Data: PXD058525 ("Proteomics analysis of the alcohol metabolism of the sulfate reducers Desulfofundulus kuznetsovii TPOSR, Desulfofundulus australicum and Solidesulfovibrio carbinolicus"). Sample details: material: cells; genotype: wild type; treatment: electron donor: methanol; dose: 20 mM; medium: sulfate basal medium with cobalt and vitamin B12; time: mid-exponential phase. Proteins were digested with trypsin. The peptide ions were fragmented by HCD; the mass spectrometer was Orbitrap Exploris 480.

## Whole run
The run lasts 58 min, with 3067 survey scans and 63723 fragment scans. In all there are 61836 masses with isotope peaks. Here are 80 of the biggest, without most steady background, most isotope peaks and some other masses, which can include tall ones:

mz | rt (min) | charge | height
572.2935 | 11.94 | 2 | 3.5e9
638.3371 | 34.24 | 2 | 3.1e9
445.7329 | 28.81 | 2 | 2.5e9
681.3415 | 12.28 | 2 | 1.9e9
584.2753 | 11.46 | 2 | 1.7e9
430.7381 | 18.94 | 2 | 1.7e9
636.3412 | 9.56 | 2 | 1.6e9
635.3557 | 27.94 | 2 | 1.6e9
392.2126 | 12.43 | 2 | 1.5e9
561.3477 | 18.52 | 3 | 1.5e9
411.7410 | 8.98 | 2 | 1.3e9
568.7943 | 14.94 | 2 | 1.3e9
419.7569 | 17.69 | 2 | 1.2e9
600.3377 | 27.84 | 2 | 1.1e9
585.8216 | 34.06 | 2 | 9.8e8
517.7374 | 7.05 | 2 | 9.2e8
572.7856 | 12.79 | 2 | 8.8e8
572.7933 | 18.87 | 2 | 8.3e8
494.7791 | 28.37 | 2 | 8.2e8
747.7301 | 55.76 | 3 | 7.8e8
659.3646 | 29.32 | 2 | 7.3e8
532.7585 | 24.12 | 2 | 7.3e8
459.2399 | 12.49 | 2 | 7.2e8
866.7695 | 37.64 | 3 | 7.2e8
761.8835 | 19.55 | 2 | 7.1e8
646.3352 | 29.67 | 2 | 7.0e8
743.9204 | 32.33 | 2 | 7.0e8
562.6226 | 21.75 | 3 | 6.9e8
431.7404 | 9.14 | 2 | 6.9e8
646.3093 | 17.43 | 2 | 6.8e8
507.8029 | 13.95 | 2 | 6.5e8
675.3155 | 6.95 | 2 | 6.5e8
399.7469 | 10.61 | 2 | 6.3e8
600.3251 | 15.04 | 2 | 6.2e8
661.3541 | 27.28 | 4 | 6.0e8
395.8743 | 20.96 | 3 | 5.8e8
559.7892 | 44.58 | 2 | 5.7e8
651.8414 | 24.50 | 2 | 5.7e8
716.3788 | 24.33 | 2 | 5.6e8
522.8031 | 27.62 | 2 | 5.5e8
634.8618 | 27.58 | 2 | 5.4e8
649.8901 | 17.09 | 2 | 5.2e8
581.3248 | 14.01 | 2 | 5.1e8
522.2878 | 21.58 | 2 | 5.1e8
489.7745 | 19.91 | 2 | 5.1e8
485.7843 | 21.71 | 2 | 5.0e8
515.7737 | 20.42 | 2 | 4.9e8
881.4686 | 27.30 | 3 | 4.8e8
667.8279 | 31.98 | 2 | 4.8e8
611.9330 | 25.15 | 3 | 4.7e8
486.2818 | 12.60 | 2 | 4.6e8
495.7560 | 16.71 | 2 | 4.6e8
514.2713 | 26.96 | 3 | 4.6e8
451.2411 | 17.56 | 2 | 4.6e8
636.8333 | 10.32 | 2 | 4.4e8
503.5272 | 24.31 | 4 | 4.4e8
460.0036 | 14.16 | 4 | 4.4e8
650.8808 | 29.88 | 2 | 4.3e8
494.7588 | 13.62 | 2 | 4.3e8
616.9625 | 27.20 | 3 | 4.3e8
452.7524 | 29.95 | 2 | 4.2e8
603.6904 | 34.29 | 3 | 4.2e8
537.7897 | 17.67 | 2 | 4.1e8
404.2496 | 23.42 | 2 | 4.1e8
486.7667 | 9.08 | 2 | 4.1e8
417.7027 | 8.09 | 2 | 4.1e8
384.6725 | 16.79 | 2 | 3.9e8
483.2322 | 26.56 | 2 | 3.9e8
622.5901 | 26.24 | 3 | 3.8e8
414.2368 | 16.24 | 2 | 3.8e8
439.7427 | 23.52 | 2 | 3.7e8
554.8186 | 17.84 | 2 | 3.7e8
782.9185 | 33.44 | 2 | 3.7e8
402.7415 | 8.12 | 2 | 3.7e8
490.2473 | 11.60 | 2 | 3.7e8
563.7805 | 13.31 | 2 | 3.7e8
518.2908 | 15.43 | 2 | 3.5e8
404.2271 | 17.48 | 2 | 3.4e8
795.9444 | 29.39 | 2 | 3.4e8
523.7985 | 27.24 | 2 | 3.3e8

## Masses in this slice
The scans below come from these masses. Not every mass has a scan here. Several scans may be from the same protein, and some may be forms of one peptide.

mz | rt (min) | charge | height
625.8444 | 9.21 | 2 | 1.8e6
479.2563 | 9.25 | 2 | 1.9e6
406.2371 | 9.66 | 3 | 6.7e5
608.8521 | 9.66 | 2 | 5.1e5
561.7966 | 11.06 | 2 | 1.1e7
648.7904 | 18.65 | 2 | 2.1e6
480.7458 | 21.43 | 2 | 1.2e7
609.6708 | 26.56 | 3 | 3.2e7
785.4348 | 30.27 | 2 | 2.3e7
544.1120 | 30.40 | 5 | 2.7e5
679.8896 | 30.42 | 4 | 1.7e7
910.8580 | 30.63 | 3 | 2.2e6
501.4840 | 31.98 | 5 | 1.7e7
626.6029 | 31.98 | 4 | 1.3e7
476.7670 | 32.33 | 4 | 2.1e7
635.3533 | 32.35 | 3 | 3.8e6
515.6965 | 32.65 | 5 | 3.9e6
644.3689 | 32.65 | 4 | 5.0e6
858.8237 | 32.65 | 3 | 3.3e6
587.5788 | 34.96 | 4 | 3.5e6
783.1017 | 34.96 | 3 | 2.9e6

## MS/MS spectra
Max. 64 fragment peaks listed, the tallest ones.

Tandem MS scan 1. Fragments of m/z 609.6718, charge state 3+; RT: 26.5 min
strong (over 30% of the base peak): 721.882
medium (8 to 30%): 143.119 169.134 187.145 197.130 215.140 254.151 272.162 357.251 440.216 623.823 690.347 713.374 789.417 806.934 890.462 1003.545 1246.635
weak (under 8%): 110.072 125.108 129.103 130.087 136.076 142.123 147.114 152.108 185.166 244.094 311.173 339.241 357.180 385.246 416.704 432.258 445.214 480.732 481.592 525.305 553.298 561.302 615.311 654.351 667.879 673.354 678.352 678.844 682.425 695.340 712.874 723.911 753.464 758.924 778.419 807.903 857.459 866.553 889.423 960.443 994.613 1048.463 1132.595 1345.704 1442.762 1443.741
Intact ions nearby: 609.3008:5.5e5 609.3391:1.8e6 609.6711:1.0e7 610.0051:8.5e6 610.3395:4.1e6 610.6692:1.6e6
First choice: LTGIPVNELTVEEREK
Chance of being right: 99%
Fragment ions: y12(2+) = 721.882 | b3-18 = 254.151 | y7 = 890.462 | a2 = 187.145 | y10 = 1246.635 | a4 = 357.251 | b2 = 215.140 | b2-18 = 197.130 | PVNE internal = 440.216 | y8 = 1003.545 | y10(2+) = 623.823 | y14(2+) = 806.934 | y12-17(2+) = 713.374 | y6 = 789.417 | y5 = 690.347 | b3 = 272.162 | y9 = 1132.595 | y15(2+) = 857.459 | y12-18(2+) = 712.874 | PVN internal = 311.173 | y4 = 561.302 | y11(2+) = 673.354 | y12 = 1442.762 | PVNEL internal = 553.298 | y1 = 147.114 | y1-18 = 129.103 | b4 = 385.246 | y11 = 1345.704 | y3 = 432.258 | y13(2+) = 778.419 | y1-17 = 130.087 | PVNELT internal = 654.351 | NE internal = 244.094 | y10-17(2+) = 615.311 | NEL internal = 357.180

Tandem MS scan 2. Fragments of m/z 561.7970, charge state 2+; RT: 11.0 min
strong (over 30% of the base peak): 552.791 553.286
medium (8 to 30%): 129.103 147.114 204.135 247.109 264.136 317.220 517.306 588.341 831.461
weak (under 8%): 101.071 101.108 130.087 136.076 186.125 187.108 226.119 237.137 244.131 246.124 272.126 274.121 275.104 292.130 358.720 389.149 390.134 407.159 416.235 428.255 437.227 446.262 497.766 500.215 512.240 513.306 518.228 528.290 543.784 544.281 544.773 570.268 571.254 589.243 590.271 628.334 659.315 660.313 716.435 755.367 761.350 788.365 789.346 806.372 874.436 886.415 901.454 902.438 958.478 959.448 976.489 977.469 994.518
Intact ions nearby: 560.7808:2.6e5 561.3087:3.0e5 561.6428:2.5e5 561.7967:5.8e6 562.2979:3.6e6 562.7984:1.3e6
First choice: QYDKAAELGK
Chance of being right: 99%
Fragment ions: prec-17(2+) = 553.286 | prec-18(2+) = 552.791 | y2 = 204.135 | y1-18 = 129.103 | y8 = 831.461 | y6 = 588.341 | y3 = 317.220 | y1 = 147.114 | a2 = 264.136 | y5 = 517.306 | y7 = 716.435 | b7-17 = 789.346 | y1-17 = 130.087 | b8-18 = 901.454 | y2-18 = 186.125 | b7-18 = 788.365 | b3-18 = 389.149 | y4 = 446.262 | y7(2+) = 358.720 | DK internal = 244.131 | b8-17 = 902.438 | y9 = 994.518 | y8(2+) = 416.235 | y9(2+) = 497.766 | a1 = 101.071 | immonium Y = 136.076 | b2-18 = 274.121 | b2 = 292.130 | b2-17 = 275.104 | b9 = 976.489 | b9-18 = 958.478 | b9-17 = 959.448 | b7 = 806.372 | AAE internal = 272.126 | b6-18 = 659.315 | b3-17 = 390.134 | b4-17 = 518.228 | y2-17 = 187.108 | y4-18 = 428.255 | immonium K = 101.108 | b3 = 407.159

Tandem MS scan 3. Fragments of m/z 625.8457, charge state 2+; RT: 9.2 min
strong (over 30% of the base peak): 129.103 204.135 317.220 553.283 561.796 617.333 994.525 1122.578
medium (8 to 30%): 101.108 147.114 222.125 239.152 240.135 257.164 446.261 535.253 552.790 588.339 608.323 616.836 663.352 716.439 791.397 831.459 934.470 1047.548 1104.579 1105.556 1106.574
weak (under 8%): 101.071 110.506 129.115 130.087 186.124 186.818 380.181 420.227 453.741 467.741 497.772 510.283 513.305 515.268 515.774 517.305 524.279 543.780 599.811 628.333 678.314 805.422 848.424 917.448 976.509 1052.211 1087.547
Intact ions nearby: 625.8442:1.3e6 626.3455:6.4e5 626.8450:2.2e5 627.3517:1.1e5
Relative to scan 2, the neutral mass is about 128.10 Da heavier. The peaks in common include that scan's y3, y4, y5, y6, y7, y8, y9 and y9(2+). Moved by the same mass: scan 2's b2 to 420.227 (b3 here), b3 to 535.253 (b4 here), b7 to 934.470 (b8 here), b9 to 1104.579 (b10 here).
First choice: KQYDKAAELGK
Chance of being right: 99%
Fragment ions: y1-18 = 129.103 | y9 = 994.525 | y2 = 204.135 | prec-17(2+) = 617.333 | y10 = 1122.578 | y10-17(2+) = 553.283 | y10(2+) = 561.796 | y3 = 317.220 | b10(2+) = 552.790 | y7 = 716.439 | y8 = 831.459 | prec-18(2+) = 616.836 | b2-17 = 240.135 | b8 = 934.470 | b9 = 1047.548 | y10-17 = 1105.556 | y6 = 588.339 | b4 = 535.253 | y1 = 147.114 | b2-18 = 239.152 | b10 = 1104.579 | y4 = 446.261 | a1 = 101.108 | b5 = 663.352 | b2 = 257.164 | y1-17 = 130.087 | b3 = 420.227 | y9-18 = 976.509 | b9(2+) = 524.279 | b7 = 805.422 | y5 = 517.305 | y2-18 = 186.124 | immonium Q = 101.071 | b10-17 = 1087.547 | b10-18(2+) = 543.780 | b8(2+) = 467.741 | b8-17 = 917.448 | y9(2+) = 497.772 | b9-17(2+) = 515.774 | b9-18(2+) = 515.268

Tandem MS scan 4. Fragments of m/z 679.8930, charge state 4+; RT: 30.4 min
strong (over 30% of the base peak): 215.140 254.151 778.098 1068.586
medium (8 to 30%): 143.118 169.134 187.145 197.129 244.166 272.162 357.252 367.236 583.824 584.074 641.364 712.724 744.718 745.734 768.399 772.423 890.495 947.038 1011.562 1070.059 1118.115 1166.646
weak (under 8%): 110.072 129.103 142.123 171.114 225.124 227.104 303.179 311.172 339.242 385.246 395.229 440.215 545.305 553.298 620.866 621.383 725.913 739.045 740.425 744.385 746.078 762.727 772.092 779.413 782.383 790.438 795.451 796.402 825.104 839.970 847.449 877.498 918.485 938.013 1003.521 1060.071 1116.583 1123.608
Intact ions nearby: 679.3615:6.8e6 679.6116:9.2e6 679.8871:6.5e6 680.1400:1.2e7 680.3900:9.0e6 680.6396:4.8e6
Relative to scan 1, the neutral mass is about 889.55 Da heavier. Recurring here: that scan's b2, b3 and b4. Moved by the same mass, divided by the ion's charge: scan 1's y10(2+) to 1068.586 (y17(2+) here), y11(2+) to 1118.115 (y18(2+) here), y12(2+) to 1166.646 (y19(2+) here).
First choice: LTGIPVNELTVEEREKLLHLEQR
Chance of being right: 90%
Fragment ions: y19(3+) = 778.098 | y17(2+) = 1068.586 | b2 = 215.140 | b3-18 = 254.151 | a4 = 357.252 | GI-28 internal = 143.118 | b2-18 = 197.129 | y14(2+) = 890.495 | b3 = 272.162 | b4-18 = 367.236 | y18(2+) = 1118.115 | b17(3+) = 641.364 | y19(2+) = 1166.646 | y15(2+) = 947.038 | a2 = 187.145 | a3 = 244.166 | y16(2+) = 1011.562 | y17(3+) = 712.724 | PVNE internal = 440.215 | b4 = 385.246 | y13(2+) = 839.970 | y2 = 303.179 | GI internal = 171.114 | PVN internal = 311.172 | y11(2+) = 725.913 | y17-17(2+) = 1060.071 | y12(2+) = 790.438 | immonium H = 110.072 | PVNEL internal = 553.298 | y4 = 545.305 | y6 = 795.451

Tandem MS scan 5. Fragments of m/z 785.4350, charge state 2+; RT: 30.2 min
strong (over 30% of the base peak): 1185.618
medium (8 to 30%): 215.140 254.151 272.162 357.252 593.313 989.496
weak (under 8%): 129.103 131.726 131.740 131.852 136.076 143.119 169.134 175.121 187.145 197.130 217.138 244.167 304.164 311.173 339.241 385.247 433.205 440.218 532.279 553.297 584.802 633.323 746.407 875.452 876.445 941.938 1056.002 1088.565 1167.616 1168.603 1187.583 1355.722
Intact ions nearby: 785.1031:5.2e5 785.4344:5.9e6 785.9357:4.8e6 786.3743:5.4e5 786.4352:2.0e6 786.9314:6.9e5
Relative to scan 1, this peptide measures about 257.14 Da lighter. Shared peaks include scan 1's b2, b3 and b4. Shifted by that mass: scan 1's y3 to 175.121 (y1 here), y4 to 304.164 (y2 here), y5 to 433.205 (y3 here), y6 to 532.279 (y4 here), y7 to 633.323 (y5 here).
First choice: LTGIPVNELTVEER
Chance of being right: 99%
Fragment ions: y10 = 1185.618 | b3-18 = 254.151 | a4 = 357.252 | y10(2+) = 593.313 | y8 = 989.496 | b3 = 272.162 | b2 = 215.140 | b2-18 = 197.130 | y5 = 633.323 | y6 = 746.407 | y9 = 1088.565 | y12 = 1355.722 | a2 = 187.145 | b4 = 385.247 | y7 = 875.452 | y2 = 304.164 | PVNE internal = 440.218 | y3 = 433.205 | PVN internal = 311.173 | y1 = 175.121 | a3 = 244.167 | y10-17(2+) = 584.802 | y4 = 532.279 | PVNEL internal = 553.297 | y10-18 = 1167.616

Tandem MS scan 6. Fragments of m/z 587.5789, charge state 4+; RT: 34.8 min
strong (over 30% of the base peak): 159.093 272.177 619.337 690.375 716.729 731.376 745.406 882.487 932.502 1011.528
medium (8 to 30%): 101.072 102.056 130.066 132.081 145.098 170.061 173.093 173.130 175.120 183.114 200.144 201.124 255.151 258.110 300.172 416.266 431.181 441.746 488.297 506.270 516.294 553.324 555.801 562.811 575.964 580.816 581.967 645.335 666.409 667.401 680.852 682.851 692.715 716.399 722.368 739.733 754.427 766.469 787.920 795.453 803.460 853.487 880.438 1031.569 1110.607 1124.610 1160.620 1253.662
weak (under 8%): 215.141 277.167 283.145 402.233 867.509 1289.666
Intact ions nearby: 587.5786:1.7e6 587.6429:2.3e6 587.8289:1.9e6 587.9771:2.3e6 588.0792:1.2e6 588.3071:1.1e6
First choice: LSATARPVAVQELESELHQLR
Chance of being right: 99%
Fragment ions: y20(3+) = 745.406 | y19(3+) 13C = 716.729 | y7 = 882.487 | y8 = 1011.528 | a2 = 173.130 | y19(3+) = 716.399 | y4 = 553.324 | b2 = 201.124 | y1 = 175.120 | y5 = 666.409 | y7(2+) = 441.746 | immonium E = 102.056 | y9 = 1124.610 | y3 = 416.266 | y9(2+) = 562.811 | b2-18 = 183.114 | immonium Q = 101.072 | y18(3+) = 692.715 | y11-17(2+) = 682.851 | y6 = 795.453 | y8(2+) = 506.270 | y10 = 1253.662 | y4(2+) = 277.167 | b9 = 867.509
Apparently also in the isolation window: WLTAEEVELAMGQKR, charge 3, m/z 587.64; its peaks: b2 = 300.172 | y4 = 488.297 | y5 = 619.337 | y6 = 690.375 | y7 = 803.460 | y8 = 932.502 | y9 = 1031.569 | y10 = 1160.620 | y11 = 1289.666

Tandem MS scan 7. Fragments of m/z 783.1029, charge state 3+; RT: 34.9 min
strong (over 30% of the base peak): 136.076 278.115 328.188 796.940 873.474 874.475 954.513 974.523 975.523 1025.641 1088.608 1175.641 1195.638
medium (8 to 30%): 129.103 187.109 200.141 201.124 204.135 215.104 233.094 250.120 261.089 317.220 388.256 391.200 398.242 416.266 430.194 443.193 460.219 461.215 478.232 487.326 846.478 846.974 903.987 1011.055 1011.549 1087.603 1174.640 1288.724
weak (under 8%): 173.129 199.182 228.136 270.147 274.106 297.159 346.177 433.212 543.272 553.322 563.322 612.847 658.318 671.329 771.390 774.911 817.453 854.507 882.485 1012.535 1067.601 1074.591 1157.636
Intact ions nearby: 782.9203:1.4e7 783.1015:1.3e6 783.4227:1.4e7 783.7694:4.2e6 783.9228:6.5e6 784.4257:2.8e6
Same neutral mass as scan 6, in a different charge state and at about the same time. The peaks in common include scan 6's b2, y3, y4 and y7.
First choice: LSATARPVAVQELESELHQLR
Chance of being right: 90%
Fragment ions: y15(2+) = 874.475 | y3 = 416.266 | b2 = 201.124 | y7 = 882.485 | a2 = 173.129 | y4 = 553.322
Apparently also in the isolation window: YNLSLTGDDVVALGK, charge 2, m/z 782.92; its peaks: y2 = 204.135 | b2 = 278.115 | y3 = 317.220 | y4 = 388.256 | b3 = 391.200 | b4 = 478.232 | y5 = 487.326 | y9 = 873.474 | y10 = 974.523 | y11 = 1087.603 | y12 = 1174.640

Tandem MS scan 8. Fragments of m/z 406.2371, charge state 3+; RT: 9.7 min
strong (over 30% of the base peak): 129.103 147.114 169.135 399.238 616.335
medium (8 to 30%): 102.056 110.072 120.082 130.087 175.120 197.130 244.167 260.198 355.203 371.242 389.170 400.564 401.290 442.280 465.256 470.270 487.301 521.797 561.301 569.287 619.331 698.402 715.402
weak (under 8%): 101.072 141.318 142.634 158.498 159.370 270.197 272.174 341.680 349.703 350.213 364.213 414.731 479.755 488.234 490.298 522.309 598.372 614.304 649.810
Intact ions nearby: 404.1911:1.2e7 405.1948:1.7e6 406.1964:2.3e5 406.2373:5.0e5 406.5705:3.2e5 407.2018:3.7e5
First choice: RIEAKETELK
Chance of being right: 99%
Fragment ions: y1-18 = 129.103 | y1 = 147.114 | b3 = 399.238 | b4 = 470.270 | y1-17 = 130.087 | y2 = 260.198 | y5 = 619.331 | a4 = 442.280 | y9-18(2+) = 521.797 | immonium E = 102.056 | b6-18(2+) = 355.203 | a3 = 371.242 | prec-17(3+) = 400.564 | y8-18(2+) = 465.256 | b6(2+) = 364.213 | b5 = 598.372 | y4 = 490.298 | KETE internal = 488.234 | b7(2+) = 414.731 | b2 = 270.197

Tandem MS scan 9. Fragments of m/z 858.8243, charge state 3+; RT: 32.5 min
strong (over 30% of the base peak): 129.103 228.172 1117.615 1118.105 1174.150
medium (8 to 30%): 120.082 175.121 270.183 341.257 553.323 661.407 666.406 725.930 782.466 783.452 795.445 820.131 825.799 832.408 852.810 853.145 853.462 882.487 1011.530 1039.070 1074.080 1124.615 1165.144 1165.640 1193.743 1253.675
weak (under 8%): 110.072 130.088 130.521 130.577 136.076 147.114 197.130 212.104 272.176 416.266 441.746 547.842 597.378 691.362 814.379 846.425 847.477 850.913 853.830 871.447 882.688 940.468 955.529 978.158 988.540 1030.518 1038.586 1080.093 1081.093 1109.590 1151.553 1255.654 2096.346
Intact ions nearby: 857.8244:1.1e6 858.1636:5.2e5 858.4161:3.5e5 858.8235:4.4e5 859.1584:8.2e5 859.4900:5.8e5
Relative to scan 7, this peptide measures about 227.16 Da heavier. Recurring here: that scan's y3, y4 and y7.
First choice: VKLSATARPVAVQELESELHQLR
Chance of being right: 99%
Fragment ions: y21(2+) = 1174.150 | y20(2+) = 1117.615 | b2 = 228.172 | y7 = 882.487 | b14(2+) = 725.930 | y8 = 1011.530 | prec-17(3+) = 853.145 | y22(3+) = 825.799 | VAV internal = 270.183 | y21-17(2+) = 1165.640 | b13(2+) = 661.407 | y5 = 666.406 | y4 = 553.323 | y9 = 1124.615 | y19(2+) = 1074.080 | b3 = 341.257 | y1 = 175.121 | prec-18(3+) = 852.810 | y21-18(2+) = 1165.144 | b15(2+) = 782.466 | y6 = 795.445 | b12 = 1193.743 | b12(2+) = 597.378 | b11(2+) = 547.842 | y3 = 416.266 | immonium H = 110.072 | y7(2+) = 441.746 | b20(2+) = 1080.093 | y11(2+) = 691.362 | PV internal = 197.130

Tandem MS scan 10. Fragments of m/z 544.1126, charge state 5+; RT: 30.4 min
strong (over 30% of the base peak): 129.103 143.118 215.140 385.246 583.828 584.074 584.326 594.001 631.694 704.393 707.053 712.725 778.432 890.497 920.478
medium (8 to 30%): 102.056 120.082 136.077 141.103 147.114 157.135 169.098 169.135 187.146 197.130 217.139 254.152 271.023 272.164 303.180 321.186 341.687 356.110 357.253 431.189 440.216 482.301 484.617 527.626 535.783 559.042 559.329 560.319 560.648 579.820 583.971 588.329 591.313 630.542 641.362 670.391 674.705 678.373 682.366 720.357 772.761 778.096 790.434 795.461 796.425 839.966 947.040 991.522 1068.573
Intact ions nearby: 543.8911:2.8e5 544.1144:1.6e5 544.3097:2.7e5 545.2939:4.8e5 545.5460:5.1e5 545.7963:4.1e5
The same neutral mass as scan 4, at another charge and at about the same time. Shared peaks include scan 4's y6, y12(2+), y13(2+), y14(2+), y15(2+), y17(2+), y17(3+) and y19(3+).
First choice: LTGIPVNELTVEEREKLLHLEQR
Chance of being right: 90%
Fragment ions: y14(3+) = 594.001 | y17(3+) = 712.725 | b2 = 215.140 | y15(3+) = 631.694 | b4 = 385.246 | y14(2+) = 890.497 | y6-17 = 778.432 | y16(3+) = 674.705 | b2-18 = 197.130 | y13(3+) 13C = 560.648 | a2 = 187.146 | b5 = 482.301 | immonium E = 102.056 | y5 = 682.366 | y5(2+) = 341.687 | a4 = 357.253 | b3-18 = 254.152 | y17(2+) = 1068.573 | b3 = 272.164 | y13(3+) = 560.319 | y12(2+) = 790.434 | y15(2+) = 947.040 | y19(3+) = 778.096 | y2 = 303.180 | PVNE internal = 440.216 | b7-17 = 678.373 | y13(2+) = 839.966 | b17(3+) = 641.362 | y6 = 795.461

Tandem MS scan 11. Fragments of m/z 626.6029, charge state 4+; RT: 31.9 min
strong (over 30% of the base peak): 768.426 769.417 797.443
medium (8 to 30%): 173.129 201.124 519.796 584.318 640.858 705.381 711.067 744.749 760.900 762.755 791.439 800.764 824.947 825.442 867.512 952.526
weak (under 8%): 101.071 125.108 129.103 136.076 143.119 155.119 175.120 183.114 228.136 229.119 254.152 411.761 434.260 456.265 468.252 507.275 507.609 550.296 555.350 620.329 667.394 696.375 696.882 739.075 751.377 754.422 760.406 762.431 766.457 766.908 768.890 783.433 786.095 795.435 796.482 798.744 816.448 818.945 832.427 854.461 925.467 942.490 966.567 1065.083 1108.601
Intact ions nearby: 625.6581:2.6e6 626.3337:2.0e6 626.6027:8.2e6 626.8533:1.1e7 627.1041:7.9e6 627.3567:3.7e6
Compared with scan 6, this peptide measures about 156.10 Da heavier. Shared peaks include scan 6's b2, b9 and y1. Moved by the same mass, divided by the ion's charge: scan 6's y7(2+) to 519.796 (y8(2+) here), y8(2+) to 584.318 (y9(2+) here), y9(2+) to 640.858 (y10(2+) here), y18(3+) to 744.749 (y19(3+) here), y19(3+) to 768.426 (y20(3+) here).
First choice: LSATARPVAVQELESELHQLRR
Chance of being right: 99%
Fragment ions: y21(3+) = 797.443 | y20(3+) = 768.426 | y12(2+) = 769.417 | b2 = 201.124 | y19(3+) = 744.749 | y11(2+) = 705.381 | a2 = 173.129 | y10(2+) = 640.858 | y16(2+) = 952.526 | y18(3+) = 711.067 | y8(2+) = 519.796 | y12-17(2+) = 760.900 | b9 = 867.512 | y9(2+) = 584.318 | b2-18 = 183.114 | y1 = 175.120 | y6(2+) = 411.761 | b10 = 966.567 | b3-18 = 254.152 | y13(2+) = 818.945 | y12-18(2+) = 760.406 | immonium Q = 101.071 | b16-18(2+) = 832.427 | y14(2+) = 854.461 | y11-18(2+) 13C = 696.882 | y11-18(2+) = 696.375 | VQ internal = 228.136 | b8 = 796.482 | b9(2+) = 434.260

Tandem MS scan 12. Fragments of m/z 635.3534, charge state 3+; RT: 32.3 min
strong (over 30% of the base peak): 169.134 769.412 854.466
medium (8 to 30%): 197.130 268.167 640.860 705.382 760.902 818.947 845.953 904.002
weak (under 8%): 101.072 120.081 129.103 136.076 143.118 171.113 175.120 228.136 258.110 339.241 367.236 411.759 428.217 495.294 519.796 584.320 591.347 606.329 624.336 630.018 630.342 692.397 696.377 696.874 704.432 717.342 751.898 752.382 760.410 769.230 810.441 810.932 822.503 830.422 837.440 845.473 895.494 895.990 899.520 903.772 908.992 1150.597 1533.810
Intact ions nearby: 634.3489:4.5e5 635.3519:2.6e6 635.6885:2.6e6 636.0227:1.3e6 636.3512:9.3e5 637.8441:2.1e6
Relative to scan 11, the neutral mass is about 599.34 Da lighter. Recurring here: that scan's y6(2+), y8(2+), y9(2+), y10(2+), y11(2+), y12(2+), y13(2+) and y14(2+). Shifted by that mass: scan 11's b9 to 268.167 (b3 here).
First choice: PVAVQELESELHQLRR
Chance of being right: 99%
Fragment ions: y14(2+) = 854.466 | a2 = 169.134 | y12(2+) = 769.412 | y13(2+) = 818.947 | y15(2+) = 904.002 | b2 = 197.130 | b3 = 268.167 | y11(2+) = 705.382 | y12-17(2+) = 760.902 | y10(2+) = 640.860 | y14-17(2+) = 845.953 | y1 = 175.120 | y8(2+) = 519.796 | a4 = 339.241 | y12-18(2+) = 760.410 | b4 = 367.236 | VA-28 internal = 143.118 | y15-17(2+) 13C = 895.990 | y9(2+) = 584.320 | VA internal = 171.113 | y15-17(2+) = 895.494 | y6(2+) = 411.759 | y11-17(2+) = 696.874 | y5-17 = 692.397 | QE internal = 258.110 | VQ internal = 228.136 | b6 = 624.336 | AVQE internal = 428.217 | y9-17 = 1150.597 | y11-18(2+) = 696.377 | immonium Q = 101.072 | b6-18 = 606.329 | b5 = 495.294 | y6 = 822.503

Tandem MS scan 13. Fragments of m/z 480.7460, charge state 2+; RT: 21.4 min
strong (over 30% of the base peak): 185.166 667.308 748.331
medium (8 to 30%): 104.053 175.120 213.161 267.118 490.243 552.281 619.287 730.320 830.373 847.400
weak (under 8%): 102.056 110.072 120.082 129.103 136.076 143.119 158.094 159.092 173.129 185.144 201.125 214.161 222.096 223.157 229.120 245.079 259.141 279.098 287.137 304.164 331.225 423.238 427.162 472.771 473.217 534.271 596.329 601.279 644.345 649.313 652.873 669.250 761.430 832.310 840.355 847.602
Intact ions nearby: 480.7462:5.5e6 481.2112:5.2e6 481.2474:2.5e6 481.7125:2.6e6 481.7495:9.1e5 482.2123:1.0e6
First choice: LVEEWER
Chance of being right: 99%
Fragment ions: y5 = 748.331 | a2 = 185.166 | y6-17 = 830.373 | y6 = 847.400 | y4 = 619.287 | y1 = 175.120 | b2 = 213.161 | y3 = 490.243 | y5-18 = 730.320 | immonium W = 159.092 | y2 = 304.164 | y3-17 = 473.217 | VE internal = 229.120 | VE-28 internal = 201.125 | y4-18 = 601.279 | y2-17 = 287.137 | y1-17 = 158.094 | immonium E = 102.056

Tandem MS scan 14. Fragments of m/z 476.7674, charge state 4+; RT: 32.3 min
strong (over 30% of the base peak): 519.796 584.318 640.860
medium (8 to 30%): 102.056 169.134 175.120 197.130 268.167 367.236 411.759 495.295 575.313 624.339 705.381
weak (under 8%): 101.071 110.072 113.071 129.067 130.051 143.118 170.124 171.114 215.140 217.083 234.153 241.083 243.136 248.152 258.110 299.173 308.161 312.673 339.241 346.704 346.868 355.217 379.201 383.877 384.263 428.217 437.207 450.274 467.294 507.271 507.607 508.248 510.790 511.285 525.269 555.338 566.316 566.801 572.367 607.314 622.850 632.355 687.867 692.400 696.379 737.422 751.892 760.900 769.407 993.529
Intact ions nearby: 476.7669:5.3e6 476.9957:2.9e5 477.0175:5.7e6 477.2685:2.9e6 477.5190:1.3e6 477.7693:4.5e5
Same neutral mass as scan 12, in a different charge state and at about the same time. The peaks in common include that scan's b6, y1, y6(2+), y8(2+), y9(2+), y10(2+), y11(2+) and y12(2+).
First choice: PVAVQELESELHQLRR
Chance of being right: 99%
Fragment ions: y9(2+) = 584.318 | y8(2+) = 519.796 | y10(2+) = 640.860 | b6 = 624.339 | y9-18(2+) = 575.313 | immonium E = 102.056 | b3 = 268.167 | b4 = 367.236 | y11(2+) = 705.381 | y6(2+) = 411.759 | b5 = 495.295 | b2 = 197.130 | a2 = 169.134 | y1 = 175.120 | a4 = 339.241 | y11-18(2+) = 696.379 | y12-17(2+) = 760.900 | immonium Q = 101.071 | y8-17(2+) = 511.285 | y5(2+) = 355.217 | VA-28 internal = 143.118 | b6-17 = 607.314 | y12(2+) = 769.407 | EL-28 internal = 215.140 | QE internal = 258.110 | y5-17 = 692.400 | y4-17 = 555.338 | AVQE internal = 428.217 | VA internal = 171.114 | y5-17(2+) = 346.704 | immonium H = 110.072 | AVQ internal = 299.173 | EL internal = 243.136 | y8(3+) = 346.868 | y8-18(2+) = 510.790 | b7 = 737.422 | ES internal = 217.083 | y4 = 572.367

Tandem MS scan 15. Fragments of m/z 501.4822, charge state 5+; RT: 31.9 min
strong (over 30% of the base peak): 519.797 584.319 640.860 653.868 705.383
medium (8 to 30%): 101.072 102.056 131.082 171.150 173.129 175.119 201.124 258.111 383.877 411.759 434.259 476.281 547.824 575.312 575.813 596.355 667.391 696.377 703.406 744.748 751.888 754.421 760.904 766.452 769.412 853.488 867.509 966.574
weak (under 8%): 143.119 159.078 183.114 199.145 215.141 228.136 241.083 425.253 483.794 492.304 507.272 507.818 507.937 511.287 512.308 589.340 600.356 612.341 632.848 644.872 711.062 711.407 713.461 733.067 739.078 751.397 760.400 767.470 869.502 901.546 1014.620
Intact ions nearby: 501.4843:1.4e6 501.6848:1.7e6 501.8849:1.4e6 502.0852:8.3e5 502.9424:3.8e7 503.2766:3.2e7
Same neutral mass as scan 11, in a different charge state and at about the same time. Shared peaks include scan 11's y6(2+), y8(2+), y9(2+), y10(2+), y11(2+), y12(2+), y18(3+) and y19(3+).
First choice: LSATARPVAVQELESELHQLRR
Chance of being right: 99%
Fragment ions: y9(2+) = 584.319 | y8(2+) = 519.797 | y10(2+) = 640.860 | y11(2+) = 705.383 | y12(2+) = 769.412 | b9 = 867.509 | y19(3+) = 744.748 | immonium Q = 101.072 | immonium E = 102.056 | y12-17(2+) = 760.904 | b9(2+) = 434.259 | y9-18(2+) 13C = 575.813 | y6(2+) = 411.759 | b2 = 201.124 | y9-18(2+) = 575.312 | b10 = 966.574 | a2 = 173.129 | y11-18(2+) = 696.377 | SA-28 internal = 131.082 | b11(2+) = 547.824 | QE internal = 258.111 | y1 = 175.119 | y7(2+) = 476.281 | b10(2+) = 483.794 | SA internal = 159.078 | y18(3+) = 711.062 | b12(2+) = 612.341 | VQ internal = 228.136 | y8-17(2+) = 511.287 | b6 = 600.356 | b9-18(2+) = 425.253 | y12-18(2+) = 760.400 | b2-18 = 183.114

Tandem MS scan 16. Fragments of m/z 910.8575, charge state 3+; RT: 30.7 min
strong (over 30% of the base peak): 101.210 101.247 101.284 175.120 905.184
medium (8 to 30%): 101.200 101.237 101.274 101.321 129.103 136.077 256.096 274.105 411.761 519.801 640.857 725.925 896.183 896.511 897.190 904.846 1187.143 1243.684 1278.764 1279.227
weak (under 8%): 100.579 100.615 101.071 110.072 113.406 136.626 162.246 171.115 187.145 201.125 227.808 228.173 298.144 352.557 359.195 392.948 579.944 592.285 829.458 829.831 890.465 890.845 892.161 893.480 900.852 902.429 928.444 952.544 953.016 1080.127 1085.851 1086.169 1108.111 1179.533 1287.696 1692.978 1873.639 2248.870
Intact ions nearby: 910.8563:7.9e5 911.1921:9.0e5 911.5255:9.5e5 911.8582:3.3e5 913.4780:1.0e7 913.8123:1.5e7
Compared with scan 9, the neutral mass is about 156.10 Da heavier. Shared peaks include that scan's b2, b14(2+) and y1. Shifted by that mass, divided by the ion's charge: scan 9's y7(2+) to 519.801 (y8(2+) here).
First choice: VKLSATARPVAVQELESELHQLRR
Chance of being right: 60%
Also possible: anything else, probability 40%
Fragment ions: prec-17(3+) = 905.184 | y1 = 175.120 | y6(2+) = 411.761 | prec-18(3+) = 904.846 | y22-17(2+) = 1243.684 | y8(2+) = 519.801 | y10(2+) = 640.857 | y21-17(2+) = 1187.143 | b14(2+) = 725.925 | y16(2+) = 952.544 | y19-17(2+) = 1108.111 | b16 = 1692.978 | immonium H = 110.072 | b2 = 228.173 | immonium Q = 101.071

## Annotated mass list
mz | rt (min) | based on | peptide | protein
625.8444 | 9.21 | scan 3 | KQYDKAAELGK | Clp protease ClpC (A0A4P6HI48)
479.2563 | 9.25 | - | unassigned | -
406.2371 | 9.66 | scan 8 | RIEAKETELK | Clp protease ClpC (A0A4P6HI48)
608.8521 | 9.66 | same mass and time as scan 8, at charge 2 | RIEAKETELK | Clp protease ClpC (A0A4P6HI48)
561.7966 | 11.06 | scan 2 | QYDKAAELGK | Clp protease ClpC (A0A4P6HI48)
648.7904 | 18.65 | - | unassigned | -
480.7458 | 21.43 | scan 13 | LVEEWER | Clp protease ClpC (A0A4P6HI48)
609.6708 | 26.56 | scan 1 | LTGIPVNELTVEEREK | Clp protease ClpC (A0A4P6HI48)
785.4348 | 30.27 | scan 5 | LTGIPVNELTVEER | Clp protease ClpC (A0A4P6HI48)
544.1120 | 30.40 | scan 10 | LTGIPVNELTVEEREKLLHLEQR | Clp protease ClpC (A0A4P6HI48)
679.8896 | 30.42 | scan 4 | LTGIPVNELTVEEREKLLHLEQR | Clp protease ClpC (A0A4P6HI48)
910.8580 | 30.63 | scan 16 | VKLSATARPVAVQELESELHQLRR (uncertain) | Clp protease ClpC (A0A4P6HI48), if the peptide is right
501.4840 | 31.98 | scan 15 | LSATARPVAVQELESELHQLRR | Clp protease ClpC (A0A4P6HI48)
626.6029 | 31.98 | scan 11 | LSATARPVAVQELESELHQLRR | Clp protease ClpC (A0A4P6HI48)
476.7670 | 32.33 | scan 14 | PVAVQELESELHQLRR | Clp protease ClpC (A0A4P6HI48)
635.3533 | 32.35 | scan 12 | PVAVQELESELHQLRR | Clp protease ClpC (A0A4P6HI48)
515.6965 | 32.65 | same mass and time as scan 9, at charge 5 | VKLSATARPVAVQELESELHQLR | Clp protease ClpC (A0A4P6HI48)
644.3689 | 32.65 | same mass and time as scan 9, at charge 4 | VKLSATARPVAVQELESELHQLR | Clp protease ClpC (A0A4P6HI48)
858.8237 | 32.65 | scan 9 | VKLSATARPVAVQELESELHQLR | Clp protease ClpC (A0A4P6HI48)
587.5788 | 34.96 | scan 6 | LSATARPVAVQELESELHQLR | Clp protease ClpC (A0A4P6HI48)
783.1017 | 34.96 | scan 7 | LSATARPVAVQELESELHQLR | Clp protease ClpC (A0A4P6HI48)

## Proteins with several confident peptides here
- Scans 1, 2, 3, 4, 5, 6, 7, 8, 9, 10, 11, 12, 13, 14 and 15: 11 peptides of Clp protease ClpC (C3Y92_06035, A0A4P6HI48, Solidesulfovibrio carbinolicus). These scans cover residues 507-530, 539-559, 561-567 and 588-610 of its 949 residues. Scan 16 may belong here too.